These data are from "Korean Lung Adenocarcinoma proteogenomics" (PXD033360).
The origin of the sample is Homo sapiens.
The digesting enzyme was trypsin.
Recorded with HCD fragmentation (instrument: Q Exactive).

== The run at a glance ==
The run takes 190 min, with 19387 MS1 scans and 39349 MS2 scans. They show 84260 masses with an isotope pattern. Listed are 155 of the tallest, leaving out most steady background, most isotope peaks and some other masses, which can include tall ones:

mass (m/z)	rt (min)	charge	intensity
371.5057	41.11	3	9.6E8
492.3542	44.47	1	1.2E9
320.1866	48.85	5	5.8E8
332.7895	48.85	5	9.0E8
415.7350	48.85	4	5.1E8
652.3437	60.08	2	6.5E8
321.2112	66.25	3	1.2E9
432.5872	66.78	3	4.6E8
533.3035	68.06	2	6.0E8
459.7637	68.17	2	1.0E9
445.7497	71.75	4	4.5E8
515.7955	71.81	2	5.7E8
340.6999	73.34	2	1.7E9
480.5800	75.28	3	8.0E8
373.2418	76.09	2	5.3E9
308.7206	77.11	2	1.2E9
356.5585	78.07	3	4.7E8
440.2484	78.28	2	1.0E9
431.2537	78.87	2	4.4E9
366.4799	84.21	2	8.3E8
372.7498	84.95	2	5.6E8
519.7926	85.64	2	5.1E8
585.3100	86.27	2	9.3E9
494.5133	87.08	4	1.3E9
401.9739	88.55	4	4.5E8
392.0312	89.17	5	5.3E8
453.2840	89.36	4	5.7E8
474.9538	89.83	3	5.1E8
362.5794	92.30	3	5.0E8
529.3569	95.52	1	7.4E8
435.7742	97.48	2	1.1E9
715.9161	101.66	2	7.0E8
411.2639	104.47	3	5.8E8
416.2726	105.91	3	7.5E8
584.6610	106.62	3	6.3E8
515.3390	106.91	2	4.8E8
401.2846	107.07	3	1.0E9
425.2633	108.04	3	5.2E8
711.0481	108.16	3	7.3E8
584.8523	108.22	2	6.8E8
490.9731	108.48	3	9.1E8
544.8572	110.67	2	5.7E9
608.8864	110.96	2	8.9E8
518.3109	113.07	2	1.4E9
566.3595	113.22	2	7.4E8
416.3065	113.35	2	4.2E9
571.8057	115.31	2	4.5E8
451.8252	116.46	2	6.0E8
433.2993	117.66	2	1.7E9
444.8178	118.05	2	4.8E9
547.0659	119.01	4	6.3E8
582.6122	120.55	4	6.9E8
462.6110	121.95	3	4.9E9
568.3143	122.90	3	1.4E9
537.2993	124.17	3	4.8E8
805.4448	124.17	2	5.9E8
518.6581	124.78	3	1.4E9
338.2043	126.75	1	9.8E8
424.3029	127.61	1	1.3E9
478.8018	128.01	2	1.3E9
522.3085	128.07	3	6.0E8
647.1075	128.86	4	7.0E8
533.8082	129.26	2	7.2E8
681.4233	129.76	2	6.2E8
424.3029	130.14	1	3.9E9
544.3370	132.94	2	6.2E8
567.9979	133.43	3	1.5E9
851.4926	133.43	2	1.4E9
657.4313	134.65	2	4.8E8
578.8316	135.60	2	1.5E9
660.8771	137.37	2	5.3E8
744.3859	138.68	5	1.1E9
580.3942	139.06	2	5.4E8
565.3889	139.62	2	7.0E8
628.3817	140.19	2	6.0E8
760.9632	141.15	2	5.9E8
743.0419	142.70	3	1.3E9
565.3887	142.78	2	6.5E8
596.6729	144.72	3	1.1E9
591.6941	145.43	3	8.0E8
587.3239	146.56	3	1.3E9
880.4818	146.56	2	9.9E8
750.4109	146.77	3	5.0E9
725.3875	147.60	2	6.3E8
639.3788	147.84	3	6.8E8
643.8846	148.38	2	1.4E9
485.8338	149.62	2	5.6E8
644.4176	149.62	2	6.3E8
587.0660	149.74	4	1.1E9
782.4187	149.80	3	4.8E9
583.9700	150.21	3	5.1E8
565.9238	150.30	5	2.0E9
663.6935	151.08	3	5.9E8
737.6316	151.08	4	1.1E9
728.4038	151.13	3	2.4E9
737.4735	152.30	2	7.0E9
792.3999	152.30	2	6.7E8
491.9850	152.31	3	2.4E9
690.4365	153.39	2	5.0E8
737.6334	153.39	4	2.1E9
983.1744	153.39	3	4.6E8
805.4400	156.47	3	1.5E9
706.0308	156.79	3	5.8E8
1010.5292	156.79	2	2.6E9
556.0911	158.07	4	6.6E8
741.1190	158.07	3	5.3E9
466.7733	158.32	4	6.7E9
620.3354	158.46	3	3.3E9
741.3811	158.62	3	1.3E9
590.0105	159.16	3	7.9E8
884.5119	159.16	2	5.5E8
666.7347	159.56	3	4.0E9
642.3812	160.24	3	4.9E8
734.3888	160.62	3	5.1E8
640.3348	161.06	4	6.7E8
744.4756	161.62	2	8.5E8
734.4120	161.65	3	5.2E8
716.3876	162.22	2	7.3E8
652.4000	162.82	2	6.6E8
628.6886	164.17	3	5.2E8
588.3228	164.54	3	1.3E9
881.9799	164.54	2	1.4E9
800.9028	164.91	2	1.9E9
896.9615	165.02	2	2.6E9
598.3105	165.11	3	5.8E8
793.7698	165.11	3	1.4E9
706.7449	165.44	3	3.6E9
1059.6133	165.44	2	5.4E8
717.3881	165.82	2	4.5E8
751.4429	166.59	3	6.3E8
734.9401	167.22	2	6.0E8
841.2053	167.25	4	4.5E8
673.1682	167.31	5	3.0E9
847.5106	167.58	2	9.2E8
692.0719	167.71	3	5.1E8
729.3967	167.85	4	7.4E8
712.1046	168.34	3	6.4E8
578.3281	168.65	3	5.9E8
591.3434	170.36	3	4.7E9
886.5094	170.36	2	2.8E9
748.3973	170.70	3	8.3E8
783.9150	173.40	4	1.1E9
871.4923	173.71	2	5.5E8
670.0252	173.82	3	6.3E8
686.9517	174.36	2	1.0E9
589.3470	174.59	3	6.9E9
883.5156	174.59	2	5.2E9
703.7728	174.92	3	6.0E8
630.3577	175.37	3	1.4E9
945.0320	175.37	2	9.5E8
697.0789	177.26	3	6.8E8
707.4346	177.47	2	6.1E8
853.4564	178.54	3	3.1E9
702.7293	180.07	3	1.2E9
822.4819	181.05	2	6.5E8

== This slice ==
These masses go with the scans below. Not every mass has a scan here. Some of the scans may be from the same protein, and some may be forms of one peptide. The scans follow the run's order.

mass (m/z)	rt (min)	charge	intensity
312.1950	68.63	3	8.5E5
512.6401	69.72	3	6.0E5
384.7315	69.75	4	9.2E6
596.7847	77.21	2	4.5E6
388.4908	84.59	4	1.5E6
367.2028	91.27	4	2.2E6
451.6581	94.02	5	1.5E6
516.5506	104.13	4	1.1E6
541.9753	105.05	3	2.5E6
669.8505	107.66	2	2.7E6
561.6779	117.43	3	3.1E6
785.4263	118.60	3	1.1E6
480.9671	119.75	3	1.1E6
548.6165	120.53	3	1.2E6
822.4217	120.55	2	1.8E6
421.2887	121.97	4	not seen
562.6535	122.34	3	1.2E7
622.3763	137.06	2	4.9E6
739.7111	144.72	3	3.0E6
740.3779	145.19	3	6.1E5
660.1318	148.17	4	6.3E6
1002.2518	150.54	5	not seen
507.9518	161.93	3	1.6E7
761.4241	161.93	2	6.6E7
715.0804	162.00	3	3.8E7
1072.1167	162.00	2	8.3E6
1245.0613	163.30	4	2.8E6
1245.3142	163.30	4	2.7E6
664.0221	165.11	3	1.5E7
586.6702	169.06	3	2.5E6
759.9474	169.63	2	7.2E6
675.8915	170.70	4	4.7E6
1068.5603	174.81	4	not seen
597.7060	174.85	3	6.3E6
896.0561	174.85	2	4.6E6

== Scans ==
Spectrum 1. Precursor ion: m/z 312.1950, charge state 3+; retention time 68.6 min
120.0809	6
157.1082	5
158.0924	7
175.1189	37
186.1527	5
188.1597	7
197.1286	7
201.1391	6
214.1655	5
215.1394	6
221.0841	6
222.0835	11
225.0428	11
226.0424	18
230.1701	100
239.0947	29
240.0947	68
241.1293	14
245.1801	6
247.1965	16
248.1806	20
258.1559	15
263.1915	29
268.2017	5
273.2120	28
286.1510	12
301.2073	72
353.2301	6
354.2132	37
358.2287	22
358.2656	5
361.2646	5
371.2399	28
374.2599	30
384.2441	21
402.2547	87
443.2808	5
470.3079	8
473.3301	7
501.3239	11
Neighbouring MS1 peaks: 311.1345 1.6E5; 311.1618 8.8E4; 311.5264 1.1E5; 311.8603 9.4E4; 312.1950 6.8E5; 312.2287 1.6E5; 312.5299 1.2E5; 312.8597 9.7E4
Likeliest peptide: unknown

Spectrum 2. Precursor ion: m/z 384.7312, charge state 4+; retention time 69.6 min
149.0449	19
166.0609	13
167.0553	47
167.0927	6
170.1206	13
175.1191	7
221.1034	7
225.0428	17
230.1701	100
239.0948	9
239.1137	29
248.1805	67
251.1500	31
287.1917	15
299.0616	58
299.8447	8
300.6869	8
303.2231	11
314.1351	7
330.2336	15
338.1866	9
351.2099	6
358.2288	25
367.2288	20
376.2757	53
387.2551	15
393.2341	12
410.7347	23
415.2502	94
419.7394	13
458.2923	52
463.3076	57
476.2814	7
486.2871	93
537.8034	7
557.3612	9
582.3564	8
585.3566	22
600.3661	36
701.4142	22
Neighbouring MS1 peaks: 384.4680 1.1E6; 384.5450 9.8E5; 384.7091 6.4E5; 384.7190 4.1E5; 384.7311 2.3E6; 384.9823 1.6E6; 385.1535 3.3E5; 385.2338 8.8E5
Likeliest peptide: [+229.1629]-GAGAVIHTHSK[+229.1629]
Match probability: 99%
Peaks accounted for: 221.1034 = internal HT-H2O | 230.1701 = tag ion | 239.1137 = internal HT | 251.1500 = internal IH | 287.1917 = b_1 | 300.6869 = y_3++ | 330.2336 = a_2 | 351.2099 = y_4++ | 358.2288 = b_2 | 376.2757 = y_1 | 387.2551 = a_3 | 410.7347 = y_5-H2O++ | 415.2502 = b_3 | 419.7394 = y_5++ | 458.2923 = a_4 | 463.3076 = y_2 | 476.2814 = y_6++ | 486.2871 = b_4 | 557.3612 = a_5 | 582.3564 = y_3-H2O | 585.3566 = b_5 | 600.3661 = y_3 | 701.4142 = y_4

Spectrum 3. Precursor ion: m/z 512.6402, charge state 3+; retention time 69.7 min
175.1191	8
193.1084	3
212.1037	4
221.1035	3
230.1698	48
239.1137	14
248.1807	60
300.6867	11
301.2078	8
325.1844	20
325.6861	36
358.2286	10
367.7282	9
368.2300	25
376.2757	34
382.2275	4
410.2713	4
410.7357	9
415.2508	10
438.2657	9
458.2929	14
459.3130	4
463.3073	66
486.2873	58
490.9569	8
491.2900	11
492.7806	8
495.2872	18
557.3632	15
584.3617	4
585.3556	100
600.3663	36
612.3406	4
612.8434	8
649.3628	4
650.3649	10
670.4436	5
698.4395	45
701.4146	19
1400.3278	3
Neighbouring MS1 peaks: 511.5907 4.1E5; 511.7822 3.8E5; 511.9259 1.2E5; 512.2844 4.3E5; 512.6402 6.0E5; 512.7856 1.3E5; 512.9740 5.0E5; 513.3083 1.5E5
The same neutral mass as scan 2, in a different charge state and at about the same time. Recurring here: that scan's b_3, b_4, b_5, y_1, y_2, y_3, y_3++ and y_4.
Likeliest peptide: [+229.1629]-GAGAVIHTHSK[+229.1629]
Match probability: 99%
Peaks accounted for: 221.1035 = internal HT-H2O | 230.1698 = tag ion | 239.1137 = internal HT | 300.6867 = y_3++ | 358.2286 = b_2 | 376.2757 = y_1 | 410.7357 = y_5-H2O++ | 415.2508 = b_3 | 458.2929 = a_4 | 463.3073 = y_2 | 486.2873 = b_4 | 557.3632 = a_5 | 585.3556 = b_5 | 600.3663 = y_3 | 670.4436 = a_6 | 698.4395 = b_6 | 701.4146 = y_4

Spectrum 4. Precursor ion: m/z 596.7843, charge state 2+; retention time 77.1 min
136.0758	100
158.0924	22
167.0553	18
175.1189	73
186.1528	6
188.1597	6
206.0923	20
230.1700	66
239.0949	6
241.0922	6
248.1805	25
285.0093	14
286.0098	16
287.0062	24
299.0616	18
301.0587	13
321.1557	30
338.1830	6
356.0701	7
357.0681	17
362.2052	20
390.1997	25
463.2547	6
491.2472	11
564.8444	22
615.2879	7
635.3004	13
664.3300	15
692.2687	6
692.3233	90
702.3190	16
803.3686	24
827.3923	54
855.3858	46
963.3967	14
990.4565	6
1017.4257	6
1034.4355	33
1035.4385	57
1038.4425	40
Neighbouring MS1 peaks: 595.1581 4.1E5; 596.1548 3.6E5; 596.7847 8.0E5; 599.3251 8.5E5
Likeliest peptide: [+229.1629]-C[+57.0215]TSGGYYR
Match probability: 99%
Peaks accounted for: 136.0758 = imm. Y | 158.0924 = y_1-NH3 | 175.1189 = y_1 | 230.1700 = tag ion | 321.1557 = y_2-NH3 | 338.1830 = y_2 | 362.2052 = a_1 | 390.1997 = b_1 | 463.2547 = a_2 | 491.2472 = b_2 | 615.2879 = y_5 | 635.3004 = b_4 | 664.3300 = a_5 | 692.3233 = b_5 | 702.3190 = y_6 | 803.3686 = y_7 | 827.3923 = a_6 | 855.3858 = b_6

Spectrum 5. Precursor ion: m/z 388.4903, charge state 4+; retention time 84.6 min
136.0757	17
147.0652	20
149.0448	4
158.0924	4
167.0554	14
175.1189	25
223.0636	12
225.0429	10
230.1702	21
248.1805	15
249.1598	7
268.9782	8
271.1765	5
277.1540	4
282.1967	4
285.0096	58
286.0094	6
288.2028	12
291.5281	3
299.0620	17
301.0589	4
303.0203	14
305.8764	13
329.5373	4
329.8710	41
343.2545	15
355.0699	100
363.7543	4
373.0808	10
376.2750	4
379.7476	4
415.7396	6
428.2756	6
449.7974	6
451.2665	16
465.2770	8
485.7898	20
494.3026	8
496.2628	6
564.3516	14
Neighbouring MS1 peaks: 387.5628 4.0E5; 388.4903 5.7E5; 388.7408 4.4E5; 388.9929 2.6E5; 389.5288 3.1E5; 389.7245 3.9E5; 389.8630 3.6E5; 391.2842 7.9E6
Likeliest peptide: [+229.1629]-K[+229.1629]REDIYIR
Match probability: 99%
Peaks accounted for: 136.0757 = imm. Y | 158.0924 = y_1-NH3 | 175.1189 = y_1 | 230.1702 = tag ion | 271.1765 = y_2-NH3 | 288.2028 = y_2 | 291.5281 = b_3+++ | 329.8710 = b_4+++ | 363.7543 = b_2-NH3++ | 428.2756 = b_3-NH3++ | 451.2665 = y_3 | 485.7898 = b_4-NH3++ | 494.3026 = b_4++ | 564.3516 = y_4

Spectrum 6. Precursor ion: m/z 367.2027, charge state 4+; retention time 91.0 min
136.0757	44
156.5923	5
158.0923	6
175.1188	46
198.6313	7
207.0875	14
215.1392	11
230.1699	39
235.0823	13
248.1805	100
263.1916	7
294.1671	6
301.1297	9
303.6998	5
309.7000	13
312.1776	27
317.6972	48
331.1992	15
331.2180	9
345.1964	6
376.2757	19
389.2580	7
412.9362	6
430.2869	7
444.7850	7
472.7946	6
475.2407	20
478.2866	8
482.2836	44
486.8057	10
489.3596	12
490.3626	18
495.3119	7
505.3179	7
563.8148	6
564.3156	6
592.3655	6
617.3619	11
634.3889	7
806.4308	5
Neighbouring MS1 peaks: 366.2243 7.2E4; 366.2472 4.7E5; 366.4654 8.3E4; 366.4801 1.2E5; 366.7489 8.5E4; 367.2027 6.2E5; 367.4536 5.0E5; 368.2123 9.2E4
Likeliest peptide: [+229.1629]-TFRPPYYHR
Match probability: 99%
Peaks accounted for: 136.0757 = imm. Y | 156.5923 = y_2++ | 158.0923 = y_1-NH3 | 175.1188 = y_1 | 230.1699 = tag ion | 294.1671 = y_2-H2O | 312.1776 = y_2 | 317.6972 = b_3++ | 331.2180 = b_1 | 475.2407 = y_3 | 478.2866 = b_2 | 617.3619 = b_3-NH3 | 634.3889 = b_3

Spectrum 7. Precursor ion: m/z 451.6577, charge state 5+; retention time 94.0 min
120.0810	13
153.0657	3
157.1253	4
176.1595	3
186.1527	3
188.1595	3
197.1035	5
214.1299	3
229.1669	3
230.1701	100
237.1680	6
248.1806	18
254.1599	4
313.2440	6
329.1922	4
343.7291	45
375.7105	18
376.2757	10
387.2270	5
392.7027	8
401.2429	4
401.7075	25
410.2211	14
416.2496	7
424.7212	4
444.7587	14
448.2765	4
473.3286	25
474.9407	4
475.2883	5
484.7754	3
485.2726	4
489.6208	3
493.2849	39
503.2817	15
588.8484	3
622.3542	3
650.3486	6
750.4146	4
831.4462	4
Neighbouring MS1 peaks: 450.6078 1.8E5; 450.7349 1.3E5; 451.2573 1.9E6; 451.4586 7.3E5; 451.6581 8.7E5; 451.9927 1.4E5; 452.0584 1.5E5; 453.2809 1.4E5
Likeliest peptide: [+229.1629]-WSFM[+15.9949]NK[+229.1629]PSDGRPK[+229.1629] with an M+1 precursor
Match probability: 85%
Peaks accounted for: 120.0810 = imm. F | 214.1299 = internal GR | 230.1701 = tag ion | 237.1680 = y_2++ | 254.1599 = internal RP | 329.1922 = y_7+++ | 343.7291 = y_4++ | 376.2757 = y_1 | 401.2429 = y_5++ | 416.2496 = b_1 | 444.7587 = y_6++ | 448.2765 = y_8+++ | 473.3286 = y_2 | 475.2883 = a_2 | 484.7754 = y_7-NH3++ | 485.2726 = b_2-H2O | 493.2849 = y_7++ | 503.2817 = b_2 | 622.3542 = a_3 | 650.3486 = b_3

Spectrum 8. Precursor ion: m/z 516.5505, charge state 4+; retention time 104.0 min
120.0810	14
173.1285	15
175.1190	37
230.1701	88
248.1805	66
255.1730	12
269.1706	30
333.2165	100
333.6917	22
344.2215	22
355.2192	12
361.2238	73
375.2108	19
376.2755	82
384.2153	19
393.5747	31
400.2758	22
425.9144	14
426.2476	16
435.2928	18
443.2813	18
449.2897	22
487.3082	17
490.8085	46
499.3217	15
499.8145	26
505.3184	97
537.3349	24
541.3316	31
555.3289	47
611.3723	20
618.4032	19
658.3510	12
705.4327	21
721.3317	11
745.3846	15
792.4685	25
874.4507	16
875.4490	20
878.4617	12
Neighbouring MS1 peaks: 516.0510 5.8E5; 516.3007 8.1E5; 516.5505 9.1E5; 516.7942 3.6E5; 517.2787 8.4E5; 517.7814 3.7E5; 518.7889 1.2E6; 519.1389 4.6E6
Likeliest peptide: [+229.1629]-RITSPLM[+15.9949]EPSSIEK[+229.1629] with an M+1 precursor
Match probability: 80%
Also possible: [+229.1629]-RITSPLMEP[+15.9949]SSIEK[+229.1629] with an M+1 precursor (5%)
The doubt is over which residue is modified.
Peaks accounted for, assuming the first: 230.1701 = tag ion | 344.2215 = b_4++ | 376.2755 = y_1 | 449.2897 = b_6++ | 487.3082 = y_2-H2O | 505.3184 = y_2 | 618.4032 = y_3 | 705.4327 = y_4 | 792.4685 = y_5

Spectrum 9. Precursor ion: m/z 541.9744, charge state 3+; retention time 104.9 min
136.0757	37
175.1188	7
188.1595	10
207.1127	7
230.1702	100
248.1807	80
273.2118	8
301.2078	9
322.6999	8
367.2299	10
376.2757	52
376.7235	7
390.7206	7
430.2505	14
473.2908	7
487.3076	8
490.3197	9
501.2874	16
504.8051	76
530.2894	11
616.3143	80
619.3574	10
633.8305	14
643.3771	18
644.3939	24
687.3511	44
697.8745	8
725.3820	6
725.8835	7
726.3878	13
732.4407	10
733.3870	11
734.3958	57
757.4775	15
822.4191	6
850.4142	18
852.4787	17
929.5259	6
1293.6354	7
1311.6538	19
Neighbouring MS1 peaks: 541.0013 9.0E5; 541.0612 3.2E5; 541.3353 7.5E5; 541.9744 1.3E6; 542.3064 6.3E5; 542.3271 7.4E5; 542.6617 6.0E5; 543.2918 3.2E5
Likeliest peptide: [+229.1629]-AEADAYIREK[+229.1629]
Match probability: 99%
Peaks accounted for: 136.0757 = imm. Y | 230.1702 = tag ion | 273.2118 = a_1 | 301.2078 = b_1 | 322.6999 = y_3-NH3++ | 376.2757 = y_1 | 430.2505 = b_2 | 473.2908 = a_3 | 487.3076 = y_2-H2O | 501.2874 = b_3 | 504.8051 = y_6++ | 616.3143 = b_4 | 644.3939 = y_3-NH3 | 687.3511 = b_5 | 757.4775 = y_4-NH3 | 822.4191 = a_6 | 850.4142 = b_6

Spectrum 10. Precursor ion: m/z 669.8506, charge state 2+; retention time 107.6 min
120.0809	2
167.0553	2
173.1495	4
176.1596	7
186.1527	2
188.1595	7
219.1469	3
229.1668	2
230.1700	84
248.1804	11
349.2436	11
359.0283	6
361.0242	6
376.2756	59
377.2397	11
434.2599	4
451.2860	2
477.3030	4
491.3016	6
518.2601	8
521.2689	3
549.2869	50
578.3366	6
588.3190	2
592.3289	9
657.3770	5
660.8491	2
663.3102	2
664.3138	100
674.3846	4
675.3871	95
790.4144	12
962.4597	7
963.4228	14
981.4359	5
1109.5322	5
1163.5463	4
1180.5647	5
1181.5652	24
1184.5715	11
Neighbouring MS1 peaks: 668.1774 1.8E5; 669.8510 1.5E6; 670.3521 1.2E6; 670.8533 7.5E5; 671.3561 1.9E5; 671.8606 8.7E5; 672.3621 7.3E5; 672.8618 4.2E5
Likeliest peptide: [+229.1629]-FGDDPSDK[+229.1629]
Match probability: 99%
Peaks accounted for: 120.0809 = imm. F | 230.1700 = tag ion | 349.2436 = a_1 | 376.2756 = y_1 | 377.2397 = b_1 | 434.2599 = b_2 | 491.3016 = y_2 | 549.2869 = b_3 | 578.3366 = y_3 | 657.3770 = y_4-H2O | 660.8491 = parent-H2O++ | 664.3138 = b_4 | 675.3871 = y_4 | 790.4144 = y_5 | 962.4597 = y_7 | 963.4228 = b_7

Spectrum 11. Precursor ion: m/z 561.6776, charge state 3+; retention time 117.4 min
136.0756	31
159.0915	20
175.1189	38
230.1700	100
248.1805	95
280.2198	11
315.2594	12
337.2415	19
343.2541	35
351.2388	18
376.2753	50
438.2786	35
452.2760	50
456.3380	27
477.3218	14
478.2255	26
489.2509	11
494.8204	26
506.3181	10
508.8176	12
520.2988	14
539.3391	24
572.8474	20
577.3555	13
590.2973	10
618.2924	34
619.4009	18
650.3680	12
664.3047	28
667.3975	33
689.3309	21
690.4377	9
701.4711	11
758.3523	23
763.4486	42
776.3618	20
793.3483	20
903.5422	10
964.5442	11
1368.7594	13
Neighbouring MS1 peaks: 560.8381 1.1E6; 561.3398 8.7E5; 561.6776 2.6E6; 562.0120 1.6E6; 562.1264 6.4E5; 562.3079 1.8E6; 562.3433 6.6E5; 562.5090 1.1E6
Likeliest peptide: [+229.1629]-K[+229.1629]NW[+15.9949]IQYK[+229.1629]
Match probability: 90%
Peaks accounted for: 136.0756 = imm. Y | 159.0915 = imm. W | 230.1700 = tag ion | 351.2388 = b_2++ | 376.2753 = y_1 | 452.2760 = b_3++ | 508.8176 = b_4++ | 539.3391 = y_2 | 572.8474 = b_5++ | 650.3680 = y_3-NH3 | 667.3975 = y_3 | 701.4711 = b_2 | 763.4486 = y_4-NH3 | 903.5422 = b_3

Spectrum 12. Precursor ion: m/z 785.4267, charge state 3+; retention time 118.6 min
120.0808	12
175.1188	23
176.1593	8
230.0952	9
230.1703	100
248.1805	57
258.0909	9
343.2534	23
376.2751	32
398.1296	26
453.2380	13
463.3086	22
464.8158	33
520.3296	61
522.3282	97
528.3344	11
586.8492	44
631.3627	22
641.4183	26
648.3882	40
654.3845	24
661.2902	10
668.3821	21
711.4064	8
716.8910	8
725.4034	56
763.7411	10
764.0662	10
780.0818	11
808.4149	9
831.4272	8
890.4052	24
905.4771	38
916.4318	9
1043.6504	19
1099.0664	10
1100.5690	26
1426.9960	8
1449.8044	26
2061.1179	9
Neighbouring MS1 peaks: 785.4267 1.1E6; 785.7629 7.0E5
Likeliest peptide: [+229.1629]-LIK[+229.1629]DDEYNPC[+57.0215]QGSK[+229.1629]
Match probability: 99%
Peaks accounted for: 230.0952 = internal PC[+57.0215]-CO | 230.1703 = tag ion | 258.0909 = internal PC[+57.0215] | 343.2534 = b_1 | 376.2751 = y_1 | 453.2380 = y_6++ | 463.3086 = y_2 | 464.8158 = b_4++ | 520.3296 = y_3 | 522.3282 = b_5++ | 586.8492 = b_6++ | 631.3627 = y_4-NH3 | 648.3882 = y_4 | 668.3821 = b_7++ | 716.8910 = b_8-NH3++ | 725.4034 = b_8++ | 808.4149 = y_5 | 905.4771 = y_6 | 1043.6504 = b_5 | 1449.8044 = b_8

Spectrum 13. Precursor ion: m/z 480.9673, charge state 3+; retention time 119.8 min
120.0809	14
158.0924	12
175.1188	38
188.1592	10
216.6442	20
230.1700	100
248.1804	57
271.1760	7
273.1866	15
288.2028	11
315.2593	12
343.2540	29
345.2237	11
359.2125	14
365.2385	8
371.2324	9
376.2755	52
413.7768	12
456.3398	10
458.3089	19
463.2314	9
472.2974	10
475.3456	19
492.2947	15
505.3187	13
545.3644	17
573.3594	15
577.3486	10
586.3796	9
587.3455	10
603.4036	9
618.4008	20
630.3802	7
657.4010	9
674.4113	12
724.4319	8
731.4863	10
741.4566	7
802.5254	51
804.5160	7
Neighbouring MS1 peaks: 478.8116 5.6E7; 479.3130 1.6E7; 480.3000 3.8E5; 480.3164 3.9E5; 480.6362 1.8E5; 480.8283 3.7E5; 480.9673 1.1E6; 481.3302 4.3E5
Likeliest peptide: [+229.1629]-RAIGNIELGIR
Match probability: 99%
Peaks accounted for: 158.0924 = y_1-NH3 | 175.1188 = y_1 | 230.1700 = tag ion | 271.1760 = y_2-NH3 | 288.2028 = y_2 | 345.2237 = y_3 | 371.2324 = b_5++ | 458.3089 = y_4 | 492.2947 = b_7++ | 577.3486 = b_9++ | 587.3455 = y_5 | 724.4319 = b_5-NH3 | 741.4566 = b_5

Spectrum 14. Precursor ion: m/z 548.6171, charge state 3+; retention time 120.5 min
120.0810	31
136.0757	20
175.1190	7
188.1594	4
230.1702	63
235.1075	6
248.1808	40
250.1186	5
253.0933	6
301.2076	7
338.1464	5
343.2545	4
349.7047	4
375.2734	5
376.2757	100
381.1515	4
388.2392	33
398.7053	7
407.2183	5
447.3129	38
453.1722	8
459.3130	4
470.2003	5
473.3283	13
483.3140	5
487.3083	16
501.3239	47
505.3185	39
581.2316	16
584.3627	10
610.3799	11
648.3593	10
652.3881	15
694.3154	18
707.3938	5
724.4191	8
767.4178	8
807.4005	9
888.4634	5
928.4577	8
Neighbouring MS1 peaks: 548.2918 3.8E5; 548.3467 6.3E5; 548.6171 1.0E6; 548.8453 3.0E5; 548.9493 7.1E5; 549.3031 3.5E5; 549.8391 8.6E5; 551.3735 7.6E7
Likeliest peptide: [+229.1629]-ASLM[+15.9949]NDDFEK[+229.1629]
Match probability: 99%
Peaks accounted for: 120.0810 = imm. F | 230.1702 = tag ion | 301.2076 = b_1 | 376.2757 = y_1 | 388.2392 = b_2 | 473.3283 = a_3 | 483.3140 = b_3-H2O | 487.3083 = y_2-H2O | 501.3239 = b_3 | 505.3185 = y_2 | 584.3627 = b_4-CH4SO | 648.3593 = b_4 | 652.3881 = y_3 | 767.4178 = y_4 | 928.4577 = b_7-CH4SO

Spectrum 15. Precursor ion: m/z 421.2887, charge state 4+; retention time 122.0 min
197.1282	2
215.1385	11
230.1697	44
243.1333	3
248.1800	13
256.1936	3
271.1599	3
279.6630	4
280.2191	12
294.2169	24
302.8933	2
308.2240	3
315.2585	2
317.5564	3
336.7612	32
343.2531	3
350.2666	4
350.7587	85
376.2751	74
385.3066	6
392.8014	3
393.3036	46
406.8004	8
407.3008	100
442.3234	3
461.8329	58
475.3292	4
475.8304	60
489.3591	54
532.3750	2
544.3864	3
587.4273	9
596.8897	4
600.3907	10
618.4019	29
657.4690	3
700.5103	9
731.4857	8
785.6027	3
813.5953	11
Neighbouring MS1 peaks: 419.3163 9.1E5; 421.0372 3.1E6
Likeliest peptide: [+229.1629]-K[+229.1629]LIHLEIK[+229.1629] with an M+1 precursor
Match probability: 90%
Peaks accounted for: 215.1385 = internal LE-CO | 230.1697 = tag ion | 243.1333 = internal LE | 294.2169 = b_1++ | 317.5564 = b_4+++ | 350.7587 = b_2++ | 376.2751 = y_1 | 407.3008 = b_3++ | 475.8304 = b_4++ | 489.3591 = y_2 | 532.3750 = b_5++ | 587.4273 = b_1 | 596.8897 = b_6++ | 600.3907 = y_3-H2O | 618.4019 = y_3 | 700.5103 = b_2 | 731.4857 = y_4 | 785.6027 = a_3 | 813.5953 = b_3

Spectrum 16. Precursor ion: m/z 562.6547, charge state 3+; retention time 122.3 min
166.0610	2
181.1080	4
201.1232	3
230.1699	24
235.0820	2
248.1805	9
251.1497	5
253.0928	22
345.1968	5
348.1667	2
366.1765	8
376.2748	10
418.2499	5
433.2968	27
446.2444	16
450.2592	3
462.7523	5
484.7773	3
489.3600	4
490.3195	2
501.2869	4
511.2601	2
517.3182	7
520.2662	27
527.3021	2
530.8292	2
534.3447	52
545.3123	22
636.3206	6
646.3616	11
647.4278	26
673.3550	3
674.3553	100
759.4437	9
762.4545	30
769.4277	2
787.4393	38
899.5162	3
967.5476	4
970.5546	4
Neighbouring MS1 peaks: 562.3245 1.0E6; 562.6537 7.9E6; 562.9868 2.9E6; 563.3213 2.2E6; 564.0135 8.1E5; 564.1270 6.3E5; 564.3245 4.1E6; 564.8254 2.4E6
Likeliest peptide: [+229.1629]-DTVQ[+0.9840]IHDITGK[+229.1629]
Match probability: 99%
Peaks accounted for: 201.1232 = internal TV | 230.1699 = tag ion | 251.1497 = internal IH | 253.0928 = internal HD | 345.1968 = b_1 | 366.1765 = internal IHD | 376.2748 = y_1 | 418.2499 = a_2 | 433.2968 = y_2 | 446.2444 = b_2 | 450.2592 = y_6++ | 462.7523 = b_6++ | 511.2601 = b_7-H2O++ | 517.3182 = a_3 | 520.2662 = b_7++ | 527.3021 = b_3-H2O | 534.3447 = y_3 | 545.3123 = b_3 | 646.3616 = a_4 | 647.4278 = y_4 | 674.3553 = b_4 | 759.4437 = a_5 | 762.4545 = y_5 | 769.4277 = b_5-H2O | 787.4393 = b_5 | 899.5162 = y_6

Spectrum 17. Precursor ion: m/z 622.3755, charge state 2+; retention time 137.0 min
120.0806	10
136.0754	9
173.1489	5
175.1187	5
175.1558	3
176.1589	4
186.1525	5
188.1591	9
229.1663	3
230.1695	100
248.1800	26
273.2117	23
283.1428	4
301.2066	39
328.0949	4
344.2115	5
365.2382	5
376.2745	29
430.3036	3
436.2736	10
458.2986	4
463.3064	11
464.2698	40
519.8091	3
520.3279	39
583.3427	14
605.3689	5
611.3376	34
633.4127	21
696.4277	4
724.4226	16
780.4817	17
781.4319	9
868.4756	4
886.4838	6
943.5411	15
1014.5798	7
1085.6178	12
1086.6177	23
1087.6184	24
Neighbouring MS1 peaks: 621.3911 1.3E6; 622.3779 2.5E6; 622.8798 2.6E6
Likeliest peptide: [+229.1629]-AYFLGSK[+229.1629]
Match probability: 99%
Peaks accounted for: 120.0806 = imm. F | 136.0754 = imm. Y | 230.1695 = tag ion | 273.2117 = a_1 | 301.2066 = b_1 | 376.2745 = y_1 | 436.2736 = a_2 | 463.3064 = y_2 | 464.2698 = b_2 | 520.3279 = y_3 | 583.3427 = a_3 | 611.3376 = b_3 | 633.4127 = y_4 | 696.4277 = a_4 | 724.4226 = b_4 | 780.4817 = y_5 | 868.4756 = b_6 | 943.5411 = y_6

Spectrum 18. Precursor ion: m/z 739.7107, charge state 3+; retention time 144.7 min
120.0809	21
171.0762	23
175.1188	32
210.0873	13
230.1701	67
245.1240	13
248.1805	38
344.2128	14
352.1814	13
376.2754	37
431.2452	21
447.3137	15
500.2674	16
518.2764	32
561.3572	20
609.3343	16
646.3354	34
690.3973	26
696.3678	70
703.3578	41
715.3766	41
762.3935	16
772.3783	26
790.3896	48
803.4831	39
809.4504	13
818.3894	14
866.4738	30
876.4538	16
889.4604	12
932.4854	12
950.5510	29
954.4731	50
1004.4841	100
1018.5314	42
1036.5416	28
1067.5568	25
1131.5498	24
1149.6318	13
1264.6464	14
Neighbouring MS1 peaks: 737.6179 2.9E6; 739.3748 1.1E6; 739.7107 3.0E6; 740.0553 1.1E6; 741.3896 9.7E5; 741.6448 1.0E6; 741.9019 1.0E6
Likeliest peptide: [+229.1629]-NSSQGSVDLSM[+15.9949]GLSSFISR
Match probability: 90%
Peaks accounted for: 120.0809 = imm. F | 175.1188 = y_1 | 230.1701 = tag ion | 245.1240 = y_2-NH3 | 344.2128 = b_1 | 431.2452 = b_2 | 500.2674 = b_3-H2O | 518.2764 = b_3 | 609.3343 = y_5 | 646.3354 = b_4 | 696.3678 = y_6 | 703.3578 = b_5 | 762.3935 = a_6 | 772.3783 = b_6-H2O | 790.3896 = b_6 | 809.4504 = y_7 | 866.4738 = y_8 | 889.4604 = b_7 | 1004.4841 = b_8 | 1036.5416 = y_10-CH4SO | 1149.6318 = y_11-CH4SO | 1264.6464 = y_12-CH4SO
Further peaks fit a co-eluting peptide: [+229.1629]-GM[+15.9949]TPGEAEIHFLENAK[+229.1629] (3+), giving 376.2754 = y_1 | 447.3137 = y_2 | 561.3572 = y_3 | 690.3973 = y_4 | 803.4831 = y_5 | 818.3894 = b_6 | 950.5510 = y_6 | 1131.5498 = b_9

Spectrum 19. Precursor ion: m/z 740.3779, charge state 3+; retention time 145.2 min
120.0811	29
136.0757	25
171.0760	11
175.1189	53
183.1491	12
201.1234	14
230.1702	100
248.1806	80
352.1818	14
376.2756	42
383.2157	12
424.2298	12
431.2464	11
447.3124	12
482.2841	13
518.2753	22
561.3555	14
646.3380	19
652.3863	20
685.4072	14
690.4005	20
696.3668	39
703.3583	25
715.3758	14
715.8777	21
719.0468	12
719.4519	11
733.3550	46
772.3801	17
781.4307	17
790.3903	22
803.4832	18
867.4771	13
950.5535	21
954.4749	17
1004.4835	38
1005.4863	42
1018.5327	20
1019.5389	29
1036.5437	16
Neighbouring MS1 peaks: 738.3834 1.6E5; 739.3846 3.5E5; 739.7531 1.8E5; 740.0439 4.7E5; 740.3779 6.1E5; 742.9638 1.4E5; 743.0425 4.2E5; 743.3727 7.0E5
Likeliest peptide: [+229.1629]-NSSQGSVDLSM[+15.9949]GLSSFISR with an M+2 precursor
Match probability: 90%
Peaks accounted for: 120.0811 = imm. F | 175.1189 = y_1 | 230.1702 = tag ion | 431.2464 = b_2 | 518.2753 = b_3 | 646.3380 = b_4 | 696.3668 = y_6 | 703.3583 = b_5 | 772.3801 = b_6-H2O | 790.3903 = b_6 | 1004.4835 = b_8 | 1005.4863 = b_8 M+1 | 1036.5437 = y_10-CH4SO

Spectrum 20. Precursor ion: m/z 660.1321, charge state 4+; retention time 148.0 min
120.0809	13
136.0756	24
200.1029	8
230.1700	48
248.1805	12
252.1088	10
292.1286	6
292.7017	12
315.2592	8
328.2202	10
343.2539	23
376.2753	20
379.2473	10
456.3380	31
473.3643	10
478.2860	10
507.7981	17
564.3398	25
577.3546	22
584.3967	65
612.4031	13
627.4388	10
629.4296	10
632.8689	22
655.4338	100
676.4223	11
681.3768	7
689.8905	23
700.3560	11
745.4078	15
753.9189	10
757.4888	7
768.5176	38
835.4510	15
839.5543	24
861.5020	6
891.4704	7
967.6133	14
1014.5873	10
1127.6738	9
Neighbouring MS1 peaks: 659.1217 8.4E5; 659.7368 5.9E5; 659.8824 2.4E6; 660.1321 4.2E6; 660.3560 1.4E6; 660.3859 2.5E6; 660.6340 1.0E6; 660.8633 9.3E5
Likeliest peptide: [+229.1629]-LLQALAQYQNHLQEQPRK[+229.1629] with an M+1 precursor
Match probability: 99%
Peaks accounted for: 136.0756 = imm. Y | 200.1029 = internal QA | 230.1700 = tag ion | 252.1088 = internal NH | 292.1286 = internal QY | 315.2592 = a_1 | 343.2539 = b_1 | 376.2753 = y_1 | 379.2473 = y_4++ | 456.3380 = b_2 | 507.7981 = y_6++ | 564.3398 = y_7++ | 584.3967 = b_3 | 612.4031 = y_3-NH3 | 627.4388 = a_4 | 629.4296 = y_3 | 632.8689 = y_8++ | 655.4338 = b_4 | 681.3768 = y_9-NH3++ | 689.8905 = y_9++ | 745.4078 = y_10-NH3++ | 753.9189 = y_10++ | 757.4888 = y_4 | 768.5176 = b_5 | 835.4510 = y_11++ | 839.5543 = b_6 | 967.6133 = b_7 | 1014.5873 = y_6 | 1127.6738 = y_7

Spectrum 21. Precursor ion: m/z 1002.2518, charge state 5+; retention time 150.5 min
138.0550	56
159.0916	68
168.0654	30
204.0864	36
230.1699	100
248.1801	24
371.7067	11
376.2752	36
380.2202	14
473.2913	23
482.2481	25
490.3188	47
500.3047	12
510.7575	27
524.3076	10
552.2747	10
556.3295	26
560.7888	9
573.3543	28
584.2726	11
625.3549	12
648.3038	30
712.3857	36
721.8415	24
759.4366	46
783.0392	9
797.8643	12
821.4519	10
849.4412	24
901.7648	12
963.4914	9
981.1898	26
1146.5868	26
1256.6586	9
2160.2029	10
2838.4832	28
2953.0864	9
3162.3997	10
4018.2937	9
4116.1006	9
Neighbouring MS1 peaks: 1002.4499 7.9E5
Likeliest peptide: [+229.1629]-FFTSHNGM[+15.9949]QFSTWDNDNDK[+229.1629]FEGNC[+57.0215]AEQDGSGWWM[+15.9949]NK[+229.1629]
Match probability: 85%
Peaks accounted for: 159.0916 = imm. W | 230.1699 = tag ion | 376.2752 = y_1 | 473.2913 = y_2-NH3 | 482.2481 = b_6++ | 490.3188 = y_2 | 510.7575 = b_7++ | 524.3076 = b_2 | 573.3543 = y_3-CH4SO | 584.2726 = b_8++ | 625.3549 = b_3 | 648.3038 = b_9++ | 712.3857 = b_4 | 721.8415 = b_10++ | 759.4366 = y_4-CH4SO | 821.4519 = a_5 | 849.4412 = b_5 | 963.4914 = b_6 | 1146.5868 = y_8-CH4SO

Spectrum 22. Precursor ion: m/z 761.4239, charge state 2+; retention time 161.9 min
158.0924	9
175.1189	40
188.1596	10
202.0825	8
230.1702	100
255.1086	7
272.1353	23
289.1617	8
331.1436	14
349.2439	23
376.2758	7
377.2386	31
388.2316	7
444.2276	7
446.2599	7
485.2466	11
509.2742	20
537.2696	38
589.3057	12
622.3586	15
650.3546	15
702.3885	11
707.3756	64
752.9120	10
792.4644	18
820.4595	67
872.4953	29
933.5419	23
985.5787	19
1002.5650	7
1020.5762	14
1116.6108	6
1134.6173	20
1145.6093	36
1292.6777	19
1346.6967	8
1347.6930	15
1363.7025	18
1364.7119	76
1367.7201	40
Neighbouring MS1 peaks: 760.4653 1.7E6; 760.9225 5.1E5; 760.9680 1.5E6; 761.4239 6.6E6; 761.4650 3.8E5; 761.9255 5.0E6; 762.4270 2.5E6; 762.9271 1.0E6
Likeliest peptide: [+229.1629]-FC[+57.0215]LGLLSNVNR
Match probability: 99%
Peaks accounted for: 158.0924 = y_1-NH3 | 175.1189 = y_1 | 202.0825 = internal SN | 230.1702 = tag ion | 272.1353 = y_2-NH3 | 289.1617 = y_2 | 331.1436 = internal C[+57.0215]LG | 349.2439 = a_1 | 377.2386 = b_1 | 388.2316 = y_3 | 444.2276 = internal C[+57.0215]LGL | 485.2466 = y_4-NH3 | 509.2742 = a_2 | 537.2696 = b_2 | 589.3057 = y_5 | 622.3586 = a_3 | 650.3546 = b_3 | 702.3885 = y_6 | 707.3756 = b_4 | 752.9120 = parent-NH3++ | 792.4644 = a_5 | 820.4595 = b_5 | 872.4953 = y_8 | 933.5419 = b_6 | 985.5787 = y_9 | 1002.5650 = b_7-H2O | 1020.5762 = b_7 | 1116.6108 = b_8-H2O | 1134.6173 = b_8 | 1145.6093 = y_10

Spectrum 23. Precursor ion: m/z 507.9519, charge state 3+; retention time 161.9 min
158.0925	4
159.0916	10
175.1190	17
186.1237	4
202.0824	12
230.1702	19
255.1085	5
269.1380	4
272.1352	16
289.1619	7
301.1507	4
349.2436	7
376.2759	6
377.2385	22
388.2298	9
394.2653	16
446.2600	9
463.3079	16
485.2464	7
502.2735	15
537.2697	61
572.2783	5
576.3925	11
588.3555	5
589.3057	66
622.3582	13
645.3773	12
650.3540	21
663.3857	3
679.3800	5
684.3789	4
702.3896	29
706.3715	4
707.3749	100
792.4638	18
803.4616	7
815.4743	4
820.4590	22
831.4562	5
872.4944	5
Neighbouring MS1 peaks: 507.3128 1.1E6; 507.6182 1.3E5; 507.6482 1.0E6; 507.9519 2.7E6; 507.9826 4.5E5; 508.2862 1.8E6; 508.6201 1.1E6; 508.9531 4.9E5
The same neutral mass as scan 22, in a different charge state and at about the same time. The peaks in common include scan 22's b_4, b_5, y_1, y_2, y_3, y_5, y_6 and y_8.
Likeliest peptide: [+229.1629]-FC[+57.0215]LGLLSNVNR
Match probability: 99%
Peaks accounted for: 158.0925 = y_1-NH3 | 175.1190 = y_1 | 202.0824 = internal SN | 230.1702 = tag ion | 272.1352 = y_2-NH3 | 289.1619 = y_2 | 301.1507 = internal SNV | 349.2436 = a_1 | 377.2385 = b_1 | 388.2298 = y_3 | 485.2464 = y_4-NH3 | 502.2735 = y_4 | 537.2697 = b_2 | 572.2783 = y_5-NH3 | 589.3057 = y_5 | 622.3582 = a_3 | 650.3540 = b_3 | 679.3800 = a_4 | 684.3789 = y_6-H2O | 702.3896 = y_6 | 707.3749 = b_4 | 792.4638 = a_5 | 815.4743 = y_7 | 820.4590 = b_5 | 872.4944 = y_8
Further peaks fit a co-eluting peptide: [+229.1629]-GTLSGWILSK[+229.1629] (3+), giving 376.2759 = y_1 | 463.3079 = y_2 | 576.3925 = y_3 | 588.3555 = b_4 | 645.3773 = b_5 | 831.4562 = b_6

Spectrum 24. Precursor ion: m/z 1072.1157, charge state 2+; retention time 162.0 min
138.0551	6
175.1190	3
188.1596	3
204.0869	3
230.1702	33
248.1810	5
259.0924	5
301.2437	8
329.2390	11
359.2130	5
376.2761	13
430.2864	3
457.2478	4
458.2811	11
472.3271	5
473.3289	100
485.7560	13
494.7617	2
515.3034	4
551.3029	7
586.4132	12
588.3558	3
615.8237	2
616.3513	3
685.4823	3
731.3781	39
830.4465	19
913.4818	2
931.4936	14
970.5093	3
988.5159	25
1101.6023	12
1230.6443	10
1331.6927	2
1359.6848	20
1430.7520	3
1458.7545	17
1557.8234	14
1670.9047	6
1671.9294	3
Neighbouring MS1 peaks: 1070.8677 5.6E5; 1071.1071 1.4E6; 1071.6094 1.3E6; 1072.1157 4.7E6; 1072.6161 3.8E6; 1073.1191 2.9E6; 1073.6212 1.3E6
Likeliest peptide: [+229.1629]-VEGTDVTGIEEVVIPK[+229.1629]
Match probability: 99%
Peaks accounted for: 230.1702 = tag ion | 259.0924 = internal EE | 301.2437 = a_1 | 329.2390 = b_1 | 376.2761 = y_1 | 430.2864 = a_2 | 458.2811 = b_2 | 473.3289 = y_2 | 515.3034 = b_3 | 586.4132 = y_3 | 588.3558 = a_4 | 616.3513 = b_4 | 685.4823 = y_4 | 731.3781 = b_5 | 830.4465 = b_6 | 913.4818 = b_7-H2O | 931.4936 = b_7 | 970.5093 = b_8-H2O | 988.5159 = b_8 | 1101.6023 = b_9 | 1230.6443 = b_10 | 1331.6927 = a_11 | 1359.6848 = b_11 | 1430.7520 = a_12 | 1458.7545 = b_12 | 1557.8234 = b_13 | 1670.9047 = b_14

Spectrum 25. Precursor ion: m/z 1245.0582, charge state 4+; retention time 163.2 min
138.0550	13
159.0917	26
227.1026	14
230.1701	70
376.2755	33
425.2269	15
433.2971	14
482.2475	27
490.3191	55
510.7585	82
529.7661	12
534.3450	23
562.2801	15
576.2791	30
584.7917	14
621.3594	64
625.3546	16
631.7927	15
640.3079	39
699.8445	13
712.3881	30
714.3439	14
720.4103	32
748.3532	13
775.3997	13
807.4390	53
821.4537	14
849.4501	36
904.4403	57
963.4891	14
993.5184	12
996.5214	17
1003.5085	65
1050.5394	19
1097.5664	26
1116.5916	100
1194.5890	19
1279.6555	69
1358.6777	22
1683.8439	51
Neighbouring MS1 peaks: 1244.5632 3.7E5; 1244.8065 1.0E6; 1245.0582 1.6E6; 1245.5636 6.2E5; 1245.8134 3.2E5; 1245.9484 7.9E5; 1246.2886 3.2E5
Likeliest peptide: [+229.1629]-FFTSHNGMQFSTWDNDNDK[+229.1629]FEGNC[+57.0215]AEQDGSGWWMNK[+229.1629] with an M+2 precursor
Match probability: 25%
Also possible: [+229.1629]-FFTSHNGMQFSTWDNDN[+0.9840]DK[+229.1629]FEGNC[+57.0215]AEQDGSGWWMNK[+229.1629] with an M+1 precursor (20%); [+229.1629]-FFTSHNGMQFSTWDN[+0.9840]DNDK[+229.1629]FEGNC[+57.0215]AEQDGSGWWMNK[+229.1629] with an M+1 precursor (20%); [+229.1629]-FFTSHNGMQFSTWDNDNDK[+229.1629]FEGN[+0.9840]C[+57.0215]AEQDGSGWWMNK[+229.1629] with an M+1 precursor (20%)
Deamidation and a 13C precursor both add about 1 Da.
Peaks accounted for, assuming the first: 159.0917 = imm. W | 230.1701 = tag ion | 376.2755 = y_1 | 425.2269 = b_5++ | 482.2475 = b_6++ | 490.3191 = y_2 | 510.7585 = b_7++ | 576.2791 = b_8++ | 621.3594 = y_3 | 625.3546 = b_3 | 631.7927 = b_9-NH3++ | 640.3079 = b_9++ | 712.3881 = b_4 | 748.3532 = b_11-H2O++ | 807.4390 = y_4 | 821.4537 = a_5 | 849.4501 = b_5 | 963.4891 = b_6 | 993.5184 = y_5 | 1050.5394 = y_6 | 1194.5890 = y_8

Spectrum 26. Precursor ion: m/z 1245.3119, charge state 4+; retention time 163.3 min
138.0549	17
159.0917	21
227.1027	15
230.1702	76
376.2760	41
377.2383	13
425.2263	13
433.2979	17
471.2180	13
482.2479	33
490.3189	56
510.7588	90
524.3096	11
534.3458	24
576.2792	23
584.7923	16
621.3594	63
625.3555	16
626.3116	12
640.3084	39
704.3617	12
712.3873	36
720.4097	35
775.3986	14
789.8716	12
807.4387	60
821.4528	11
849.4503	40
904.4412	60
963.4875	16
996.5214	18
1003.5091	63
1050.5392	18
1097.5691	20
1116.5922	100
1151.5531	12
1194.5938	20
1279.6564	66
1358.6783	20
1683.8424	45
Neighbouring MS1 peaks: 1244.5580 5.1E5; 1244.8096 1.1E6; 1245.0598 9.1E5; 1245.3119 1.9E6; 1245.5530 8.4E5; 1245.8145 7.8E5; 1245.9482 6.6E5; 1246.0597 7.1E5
Likeliest peptide: [+229.1629]-FFTSHNGMQFSTWDNDNDK[+229.1629]FEGNC[+57.0215]AEQDGSGWWMNK[+229.1629] with an M+3 precursor
Match probability: 75%
Peaks accounted for: 159.0917 = imm. W | 230.1702 = tag ion | 376.2760 = y_1 | 377.2383 = b_1 | 425.2263 = b_5++ | 482.2479 = b_6++ | 490.3189 = y_2 | 510.7588 = b_7++ | 524.3096 = b_2 | 576.2792 = b_8++ | 621.3594 = y_3 | 625.3555 = b_3 | 640.3084 = b_9++ | 712.3873 = b_4 | 807.4387 = y_4 | 821.4528 = a_5 | 849.4503 = b_5 | 963.4875 = b_6 | 1050.5392 = y_6 | 1151.5531 = b_8 | 1194.5938 = y_8

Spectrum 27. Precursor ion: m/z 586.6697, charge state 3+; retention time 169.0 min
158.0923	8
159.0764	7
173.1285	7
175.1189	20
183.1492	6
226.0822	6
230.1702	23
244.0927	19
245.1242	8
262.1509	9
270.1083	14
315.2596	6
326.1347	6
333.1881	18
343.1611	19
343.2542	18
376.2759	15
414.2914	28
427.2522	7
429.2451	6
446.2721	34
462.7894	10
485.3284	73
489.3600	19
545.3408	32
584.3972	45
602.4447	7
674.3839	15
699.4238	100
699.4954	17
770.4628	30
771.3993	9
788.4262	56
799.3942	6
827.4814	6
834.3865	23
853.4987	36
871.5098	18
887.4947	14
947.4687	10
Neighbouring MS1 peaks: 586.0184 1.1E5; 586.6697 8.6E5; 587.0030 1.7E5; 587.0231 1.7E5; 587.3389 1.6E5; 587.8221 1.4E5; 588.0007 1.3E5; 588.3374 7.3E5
Likeliest peptide: [+229.1629]-LAAVDATVNQ[+0.9840]VLASR
Match probability: 98%
Peaks accounted for: 158.0923 = y_1-NH3 | 159.0764 = internal AS | 175.1189 = y_1 | 230.1702 = tag ion | 244.0927 = internal NQ[+0.9840] | 245.1242 = y_2-NH3 | 262.1509 = y_2 | 315.2596 = a_1 | 333.1881 = y_3 | 343.1611 = internal VNQ[+0.9840] | 343.2542 = b_1 | 414.2914 = b_2 | 429.2451 = y_4-NH3 | 446.2721 = y_4 | 485.3284 = b_3 | 545.3408 = y_5 | 584.3972 = b_4 | 674.3839 = y_6 | 699.4238 = b_5 | 770.4628 = b_6 | 771.3993 = y_7-NH3 | 788.4262 = y_7 | 853.4987 = b_7-H2O | 871.5098 = b_7 | 887.4947 = y_8

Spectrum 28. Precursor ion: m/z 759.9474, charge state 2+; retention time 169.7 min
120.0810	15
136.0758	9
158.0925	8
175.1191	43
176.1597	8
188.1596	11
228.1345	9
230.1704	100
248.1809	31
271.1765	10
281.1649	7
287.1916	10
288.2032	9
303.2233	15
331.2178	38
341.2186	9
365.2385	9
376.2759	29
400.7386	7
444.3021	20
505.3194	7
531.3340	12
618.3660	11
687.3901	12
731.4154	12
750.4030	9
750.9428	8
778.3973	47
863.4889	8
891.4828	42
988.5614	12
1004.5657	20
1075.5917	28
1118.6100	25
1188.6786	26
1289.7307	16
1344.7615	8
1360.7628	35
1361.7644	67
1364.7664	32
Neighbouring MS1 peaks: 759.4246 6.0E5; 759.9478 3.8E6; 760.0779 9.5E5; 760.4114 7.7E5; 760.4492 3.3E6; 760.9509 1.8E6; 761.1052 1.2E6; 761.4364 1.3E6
Likeliest peptide: [+229.1629]-TLSSC[+57.0215]LLNLIR
Match probability: 99%
Peaks accounted for: 158.0925 = y_1-NH3 | 175.1191 = y_1 | 228.1345 = internal LN | 230.1704 = tag ion | 271.1765 = y_2-NH3 | 288.2032 = y_2 | 303.2233 = a_1 | 331.2178 = b_1 | 341.2186 = internal LLN | 444.3021 = b_2 | 531.3340 = b_3 | 618.3660 = b_4 | 750.4030 = a_5 | 750.9428 = parent-H2O++ | 778.3973 = b_5 | 863.4889 = a_6 | 891.4828 = b_6 | 988.5614 = y_8 | 1004.5657 = b_7 | 1075.5917 = y_9 | 1118.6100 = b_8 | 1188.6786 = y_10

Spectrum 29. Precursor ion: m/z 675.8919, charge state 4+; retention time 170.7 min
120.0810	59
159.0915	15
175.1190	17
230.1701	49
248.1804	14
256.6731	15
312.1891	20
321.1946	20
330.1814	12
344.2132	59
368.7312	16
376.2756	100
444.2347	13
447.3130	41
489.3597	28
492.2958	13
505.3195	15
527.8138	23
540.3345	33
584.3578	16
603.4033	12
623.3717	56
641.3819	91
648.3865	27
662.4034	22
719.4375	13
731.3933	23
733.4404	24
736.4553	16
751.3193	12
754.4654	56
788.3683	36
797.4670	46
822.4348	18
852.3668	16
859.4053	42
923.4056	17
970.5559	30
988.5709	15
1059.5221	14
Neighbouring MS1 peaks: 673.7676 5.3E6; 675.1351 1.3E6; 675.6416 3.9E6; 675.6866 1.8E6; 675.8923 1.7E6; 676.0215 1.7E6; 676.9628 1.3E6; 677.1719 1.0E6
Likeliest peptide: [+229.1629]-RQVLQEALQGLQVALC[+57.0215]SQAK[+229.1629] with an M+2 precursor
Match probability: 99%
Peaks accounted for: 230.1701 = tag ion | 376.2756 = y_1 | 447.3130 = y_2 | 492.2958 = b_6++ | 527.8138 = b_7++ | 584.3578 = b_8++ | 648.3865 = b_9++ | 662.4034 = y_4 | 733.4404 = b_11++ | 797.4670 = b_12++ | 822.4348 = y_5

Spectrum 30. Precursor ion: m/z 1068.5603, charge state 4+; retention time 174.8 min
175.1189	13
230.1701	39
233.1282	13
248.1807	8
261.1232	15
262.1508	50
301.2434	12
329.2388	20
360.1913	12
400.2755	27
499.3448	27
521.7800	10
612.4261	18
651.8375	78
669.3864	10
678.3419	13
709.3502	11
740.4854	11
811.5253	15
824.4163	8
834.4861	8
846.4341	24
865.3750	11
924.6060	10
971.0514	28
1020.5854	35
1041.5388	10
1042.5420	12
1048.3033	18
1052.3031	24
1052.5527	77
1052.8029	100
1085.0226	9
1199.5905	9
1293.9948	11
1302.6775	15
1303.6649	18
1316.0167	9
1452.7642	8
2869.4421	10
Likeliest peptide: [+229.1629]-VAVLQALASTVNRDTTAVPYVFQDDPYLM[+15.9949]PASSLESR with an M+1 precursor
Match probability: 80%
Also possible: [+229.1629]-VAVLQALASTVNRDTTAVPYVFQDDP[+15.9949]YLMPASSLESR with an M+1 precursor (10%)
The doubt is over which residue is modified.
Peaks accounted for, assuming the first: 175.1189 = y_1 | 230.1701 = tag ion | 262.1508 = y_2 | 301.2434 = a_1 | 329.2388 = b_1 | 360.1913 = internal VPY | 400.2755 = b_2 | 499.3448 = b_3 | 612.4261 = b_4 | 678.3419 = y_6 | 740.4854 = b_5 | 811.5253 = b_6 | 834.4861 = b_14++ | 846.4341 = y_8 | 924.6060 = b_7 | 971.0514 = b_17++ | 1020.5854 = b_18++ | 1052.3031 = parent-CH4SO++++ | 1052.5527 = parent-CH4SO++++ M+1 | 1052.8029 = parent-CH4SO++++ M+2 | 1452.7642 = b_25++

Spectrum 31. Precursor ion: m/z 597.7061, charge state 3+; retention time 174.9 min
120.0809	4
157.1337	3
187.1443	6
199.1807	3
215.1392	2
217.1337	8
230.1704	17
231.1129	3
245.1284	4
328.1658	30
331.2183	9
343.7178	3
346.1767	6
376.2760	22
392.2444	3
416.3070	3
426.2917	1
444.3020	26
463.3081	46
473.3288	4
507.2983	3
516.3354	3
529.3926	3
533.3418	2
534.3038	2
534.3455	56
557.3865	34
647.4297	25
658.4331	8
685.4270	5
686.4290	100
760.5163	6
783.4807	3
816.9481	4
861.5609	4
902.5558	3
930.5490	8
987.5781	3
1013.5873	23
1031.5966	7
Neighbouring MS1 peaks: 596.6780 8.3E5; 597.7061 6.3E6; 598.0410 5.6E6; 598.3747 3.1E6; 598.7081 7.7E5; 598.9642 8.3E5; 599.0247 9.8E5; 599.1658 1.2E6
Likeliest peptide: [+229.1629]-TLIEPFTLLASK[+229.1629]
Match probability: 99%
Peaks accounted for: 120.0809 = imm. F | 187.1443 = internal TL-CO | 215.1392 = internal TL | 217.1337 = internal PF-CO | 230.1704 = tag ion | 245.1284 = internal PF | 328.1658 = internal PFT-H2O | 331.2183 = b_1 | 346.1767 = internal PFT | 376.2760 = y_1 | 416.3070 = a_2 | 426.2917 = b_2-H2O | 444.3020 = b_2 | 463.3081 = y_2 | 516.3354 = y_3-H2O | 529.3926 = a_3 | 534.3455 = y_3 | 557.3865 = b_3 | 647.4297 = y_4 | 658.4331 = a_4 | 686.4290 = b_4 | 760.5163 = y_5 | 783.4807 = b_5 | 861.5609 = y_6 | 902.5558 = a_6 | 930.5490 = b_6 | 1013.5873 = b_7-H2O | 1031.5966 = b_7

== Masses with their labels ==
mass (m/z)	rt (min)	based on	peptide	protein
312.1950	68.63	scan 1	unlabelled	-
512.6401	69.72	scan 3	[+229.1629]-GAGAVIHTHSK[+229.1629]	APIP
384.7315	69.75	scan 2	[+229.1629]-GAGAVIHTHSK[+229.1629]	APIP
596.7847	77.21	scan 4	[+229.1629]-C[+57.0215]TSGGYYR	APIP
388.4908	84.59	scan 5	[+229.1629]-K[+229.1629]REDIYIR	DOCK5
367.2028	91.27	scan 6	[+229.1629]-TFRPPYYHR	HGD
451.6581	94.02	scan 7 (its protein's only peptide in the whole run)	[+229.1629]-WSFM[+15.9949]NK[+229.1629]PSDGRPK[+229.1629] with an M+1 precursor	NDUFV1 (rests on one peptide)
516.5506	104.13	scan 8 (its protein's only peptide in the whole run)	[+229.1629]-RITSPLM[+15.9949]EPSSIEK[+229.1629] with an M+1 precursor (site uncertain)	PSMA5 (rests on one peptide)
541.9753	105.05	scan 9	[+229.1629]-AEADAYIREK[+229.1629]	MAP1B
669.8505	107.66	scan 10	[+229.1629]-FGDDPSDK[+229.1629]	FGG
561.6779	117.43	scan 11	[+229.1629]-K[+229.1629]NW[+15.9949]IQYK[+229.1629]	FGG
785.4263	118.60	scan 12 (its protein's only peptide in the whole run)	[+229.1629]-LIK[+229.1629]DDEYNPC[+57.0215]QGSK[+229.1629]	FGR (rests on one peptide)
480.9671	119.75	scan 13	[+229.1629]-RAIGNIELGIR	MAP1B
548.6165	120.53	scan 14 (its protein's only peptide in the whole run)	[+229.1629]-ASLM[+15.9949]NDDFEK[+229.1629]	PACSIN2 (rests on one peptide)
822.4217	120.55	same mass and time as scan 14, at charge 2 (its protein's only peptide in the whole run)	[+229.1629]-ASLM[+15.9949]NDDFEK[+229.1629]	PACSIN2 (rests on one peptide)
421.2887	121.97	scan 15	[+229.1629]-K[+229.1629]LIHLEIK[+229.1629] with an M+1 precursor	-
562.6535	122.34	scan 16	[+229.1629]-DTVQ[+0.9840]IHDITGK[+229.1629]	FGG
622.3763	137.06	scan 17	[+229.1629]-AYFLGSK[+229.1629]	CD109
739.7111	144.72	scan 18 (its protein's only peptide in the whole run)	[+229.1629]-NSSQGSVDLSM[+15.9949]GLSSFISR	FOXK1 (rests on one peptide)
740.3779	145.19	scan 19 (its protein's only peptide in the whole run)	[+229.1629]-NSSQGSVDLSM[+15.9949]GLSSFISR with an M+2 precursor	FOXK1 (rests on one peptide)
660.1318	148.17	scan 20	[+229.1629]-LLQALAQYQNHLQEQPRK[+229.1629] with an M+1 precursor	MYBBP1A
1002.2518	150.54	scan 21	[+229.1629]-FFTSHNGM[+15.9949]QFSTWDNDNDK[+229.1629]FEGNC[+57.0215]AEQDGSGWWM[+15.9949]NK[+229.1629]	FGG
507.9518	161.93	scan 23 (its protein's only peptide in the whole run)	[+229.1629]-FC[+57.0215]LGLLSNVNR	SMAD2 (or a close relative) (rests on one peptide)
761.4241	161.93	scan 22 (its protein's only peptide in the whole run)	[+229.1629]-FC[+57.0215]LGLLSNVNR	SMAD2 (or a close relative) (rests on one peptide)
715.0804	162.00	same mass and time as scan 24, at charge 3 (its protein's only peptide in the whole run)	[+229.1629]-VEGTDVTGIEEVVIPK[+229.1629]	PTCD3 (rests on one peptide)
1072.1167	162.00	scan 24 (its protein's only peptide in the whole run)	[+229.1629]-VEGTDVTGIEEVVIPK[+229.1629]	PTCD3 (rests on one peptide)
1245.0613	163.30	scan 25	[+229.1629]-FFTSHNGMQFSTWDNDNDK[+229.1629]FEGNC[+57.0215]AEQDGSGWWMNK[+229.1629] with an M+2 precursor (uncertain)	FGG
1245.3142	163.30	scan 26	[+229.1629]-FFTSHNGMQFSTWDNDNDK[+229.1629]FEGNC[+57.0215]AEQDGSGWWMNK[+229.1629] with an M+3 precursor (uncertain)	FGG, if the peptide is right
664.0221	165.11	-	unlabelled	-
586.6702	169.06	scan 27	[+229.1629]-LAAVDATVNQ[+0.9840]VLASR	PDIA6
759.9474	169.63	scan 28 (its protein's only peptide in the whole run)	[+229.1629]-TLSSC[+57.0215]LLNLIR	EXOC6 (rests on one peptide)
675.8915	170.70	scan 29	[+229.1629]-RQVLQEALQGLQVALC[+57.0215]SQAK[+229.1629] with an M+2 precursor	FES
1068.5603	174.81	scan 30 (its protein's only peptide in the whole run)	[+229.1629]-VAVLQALASTVNRDTTAVPYVFQDDPYLM[+15.9949]PASSLESR with an M+1 precursor (site uncertain)	PTCD3 (rests on one peptide)
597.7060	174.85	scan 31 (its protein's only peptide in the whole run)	[+229.1629]-TLIEPFTLLASK[+229.1629]	NKIRAS1 (rests on one peptide)
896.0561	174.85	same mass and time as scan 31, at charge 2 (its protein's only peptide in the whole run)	[+229.1629]-TLIEPFTLLASK[+229.1629]	NKIRAS1 (rests on one peptide)

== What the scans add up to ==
- Scans 2, 3 and 4: 2 peptides of Methylthioribulose-1-phosphate dehydratase (APIP, Q96GX9). These scans cover residues 109-119 and 147-154 of its 242 residues.
- Scans 9 and 13: 2 peptides of Microtubule-associated protein 1B (MAP1B, P46821). These scans cover residues 54-64 and 980-989 of its 2468 residues.
- Scans 10, 11, 16, 21 and 25: 4 peptides of Fibrinogen gamma chain (FGG, P02679). These scans cover residues 167-177, 232-238 and 321-364 of its 453 residues. Scan 26 may belong here too.
- Scans 24 and 30: 2 peptides of Small ribosomal subunit protein mS39 (PTCD3, Q96EY7). These scans cover residues 46-61 and 68-104 of its 689 residues.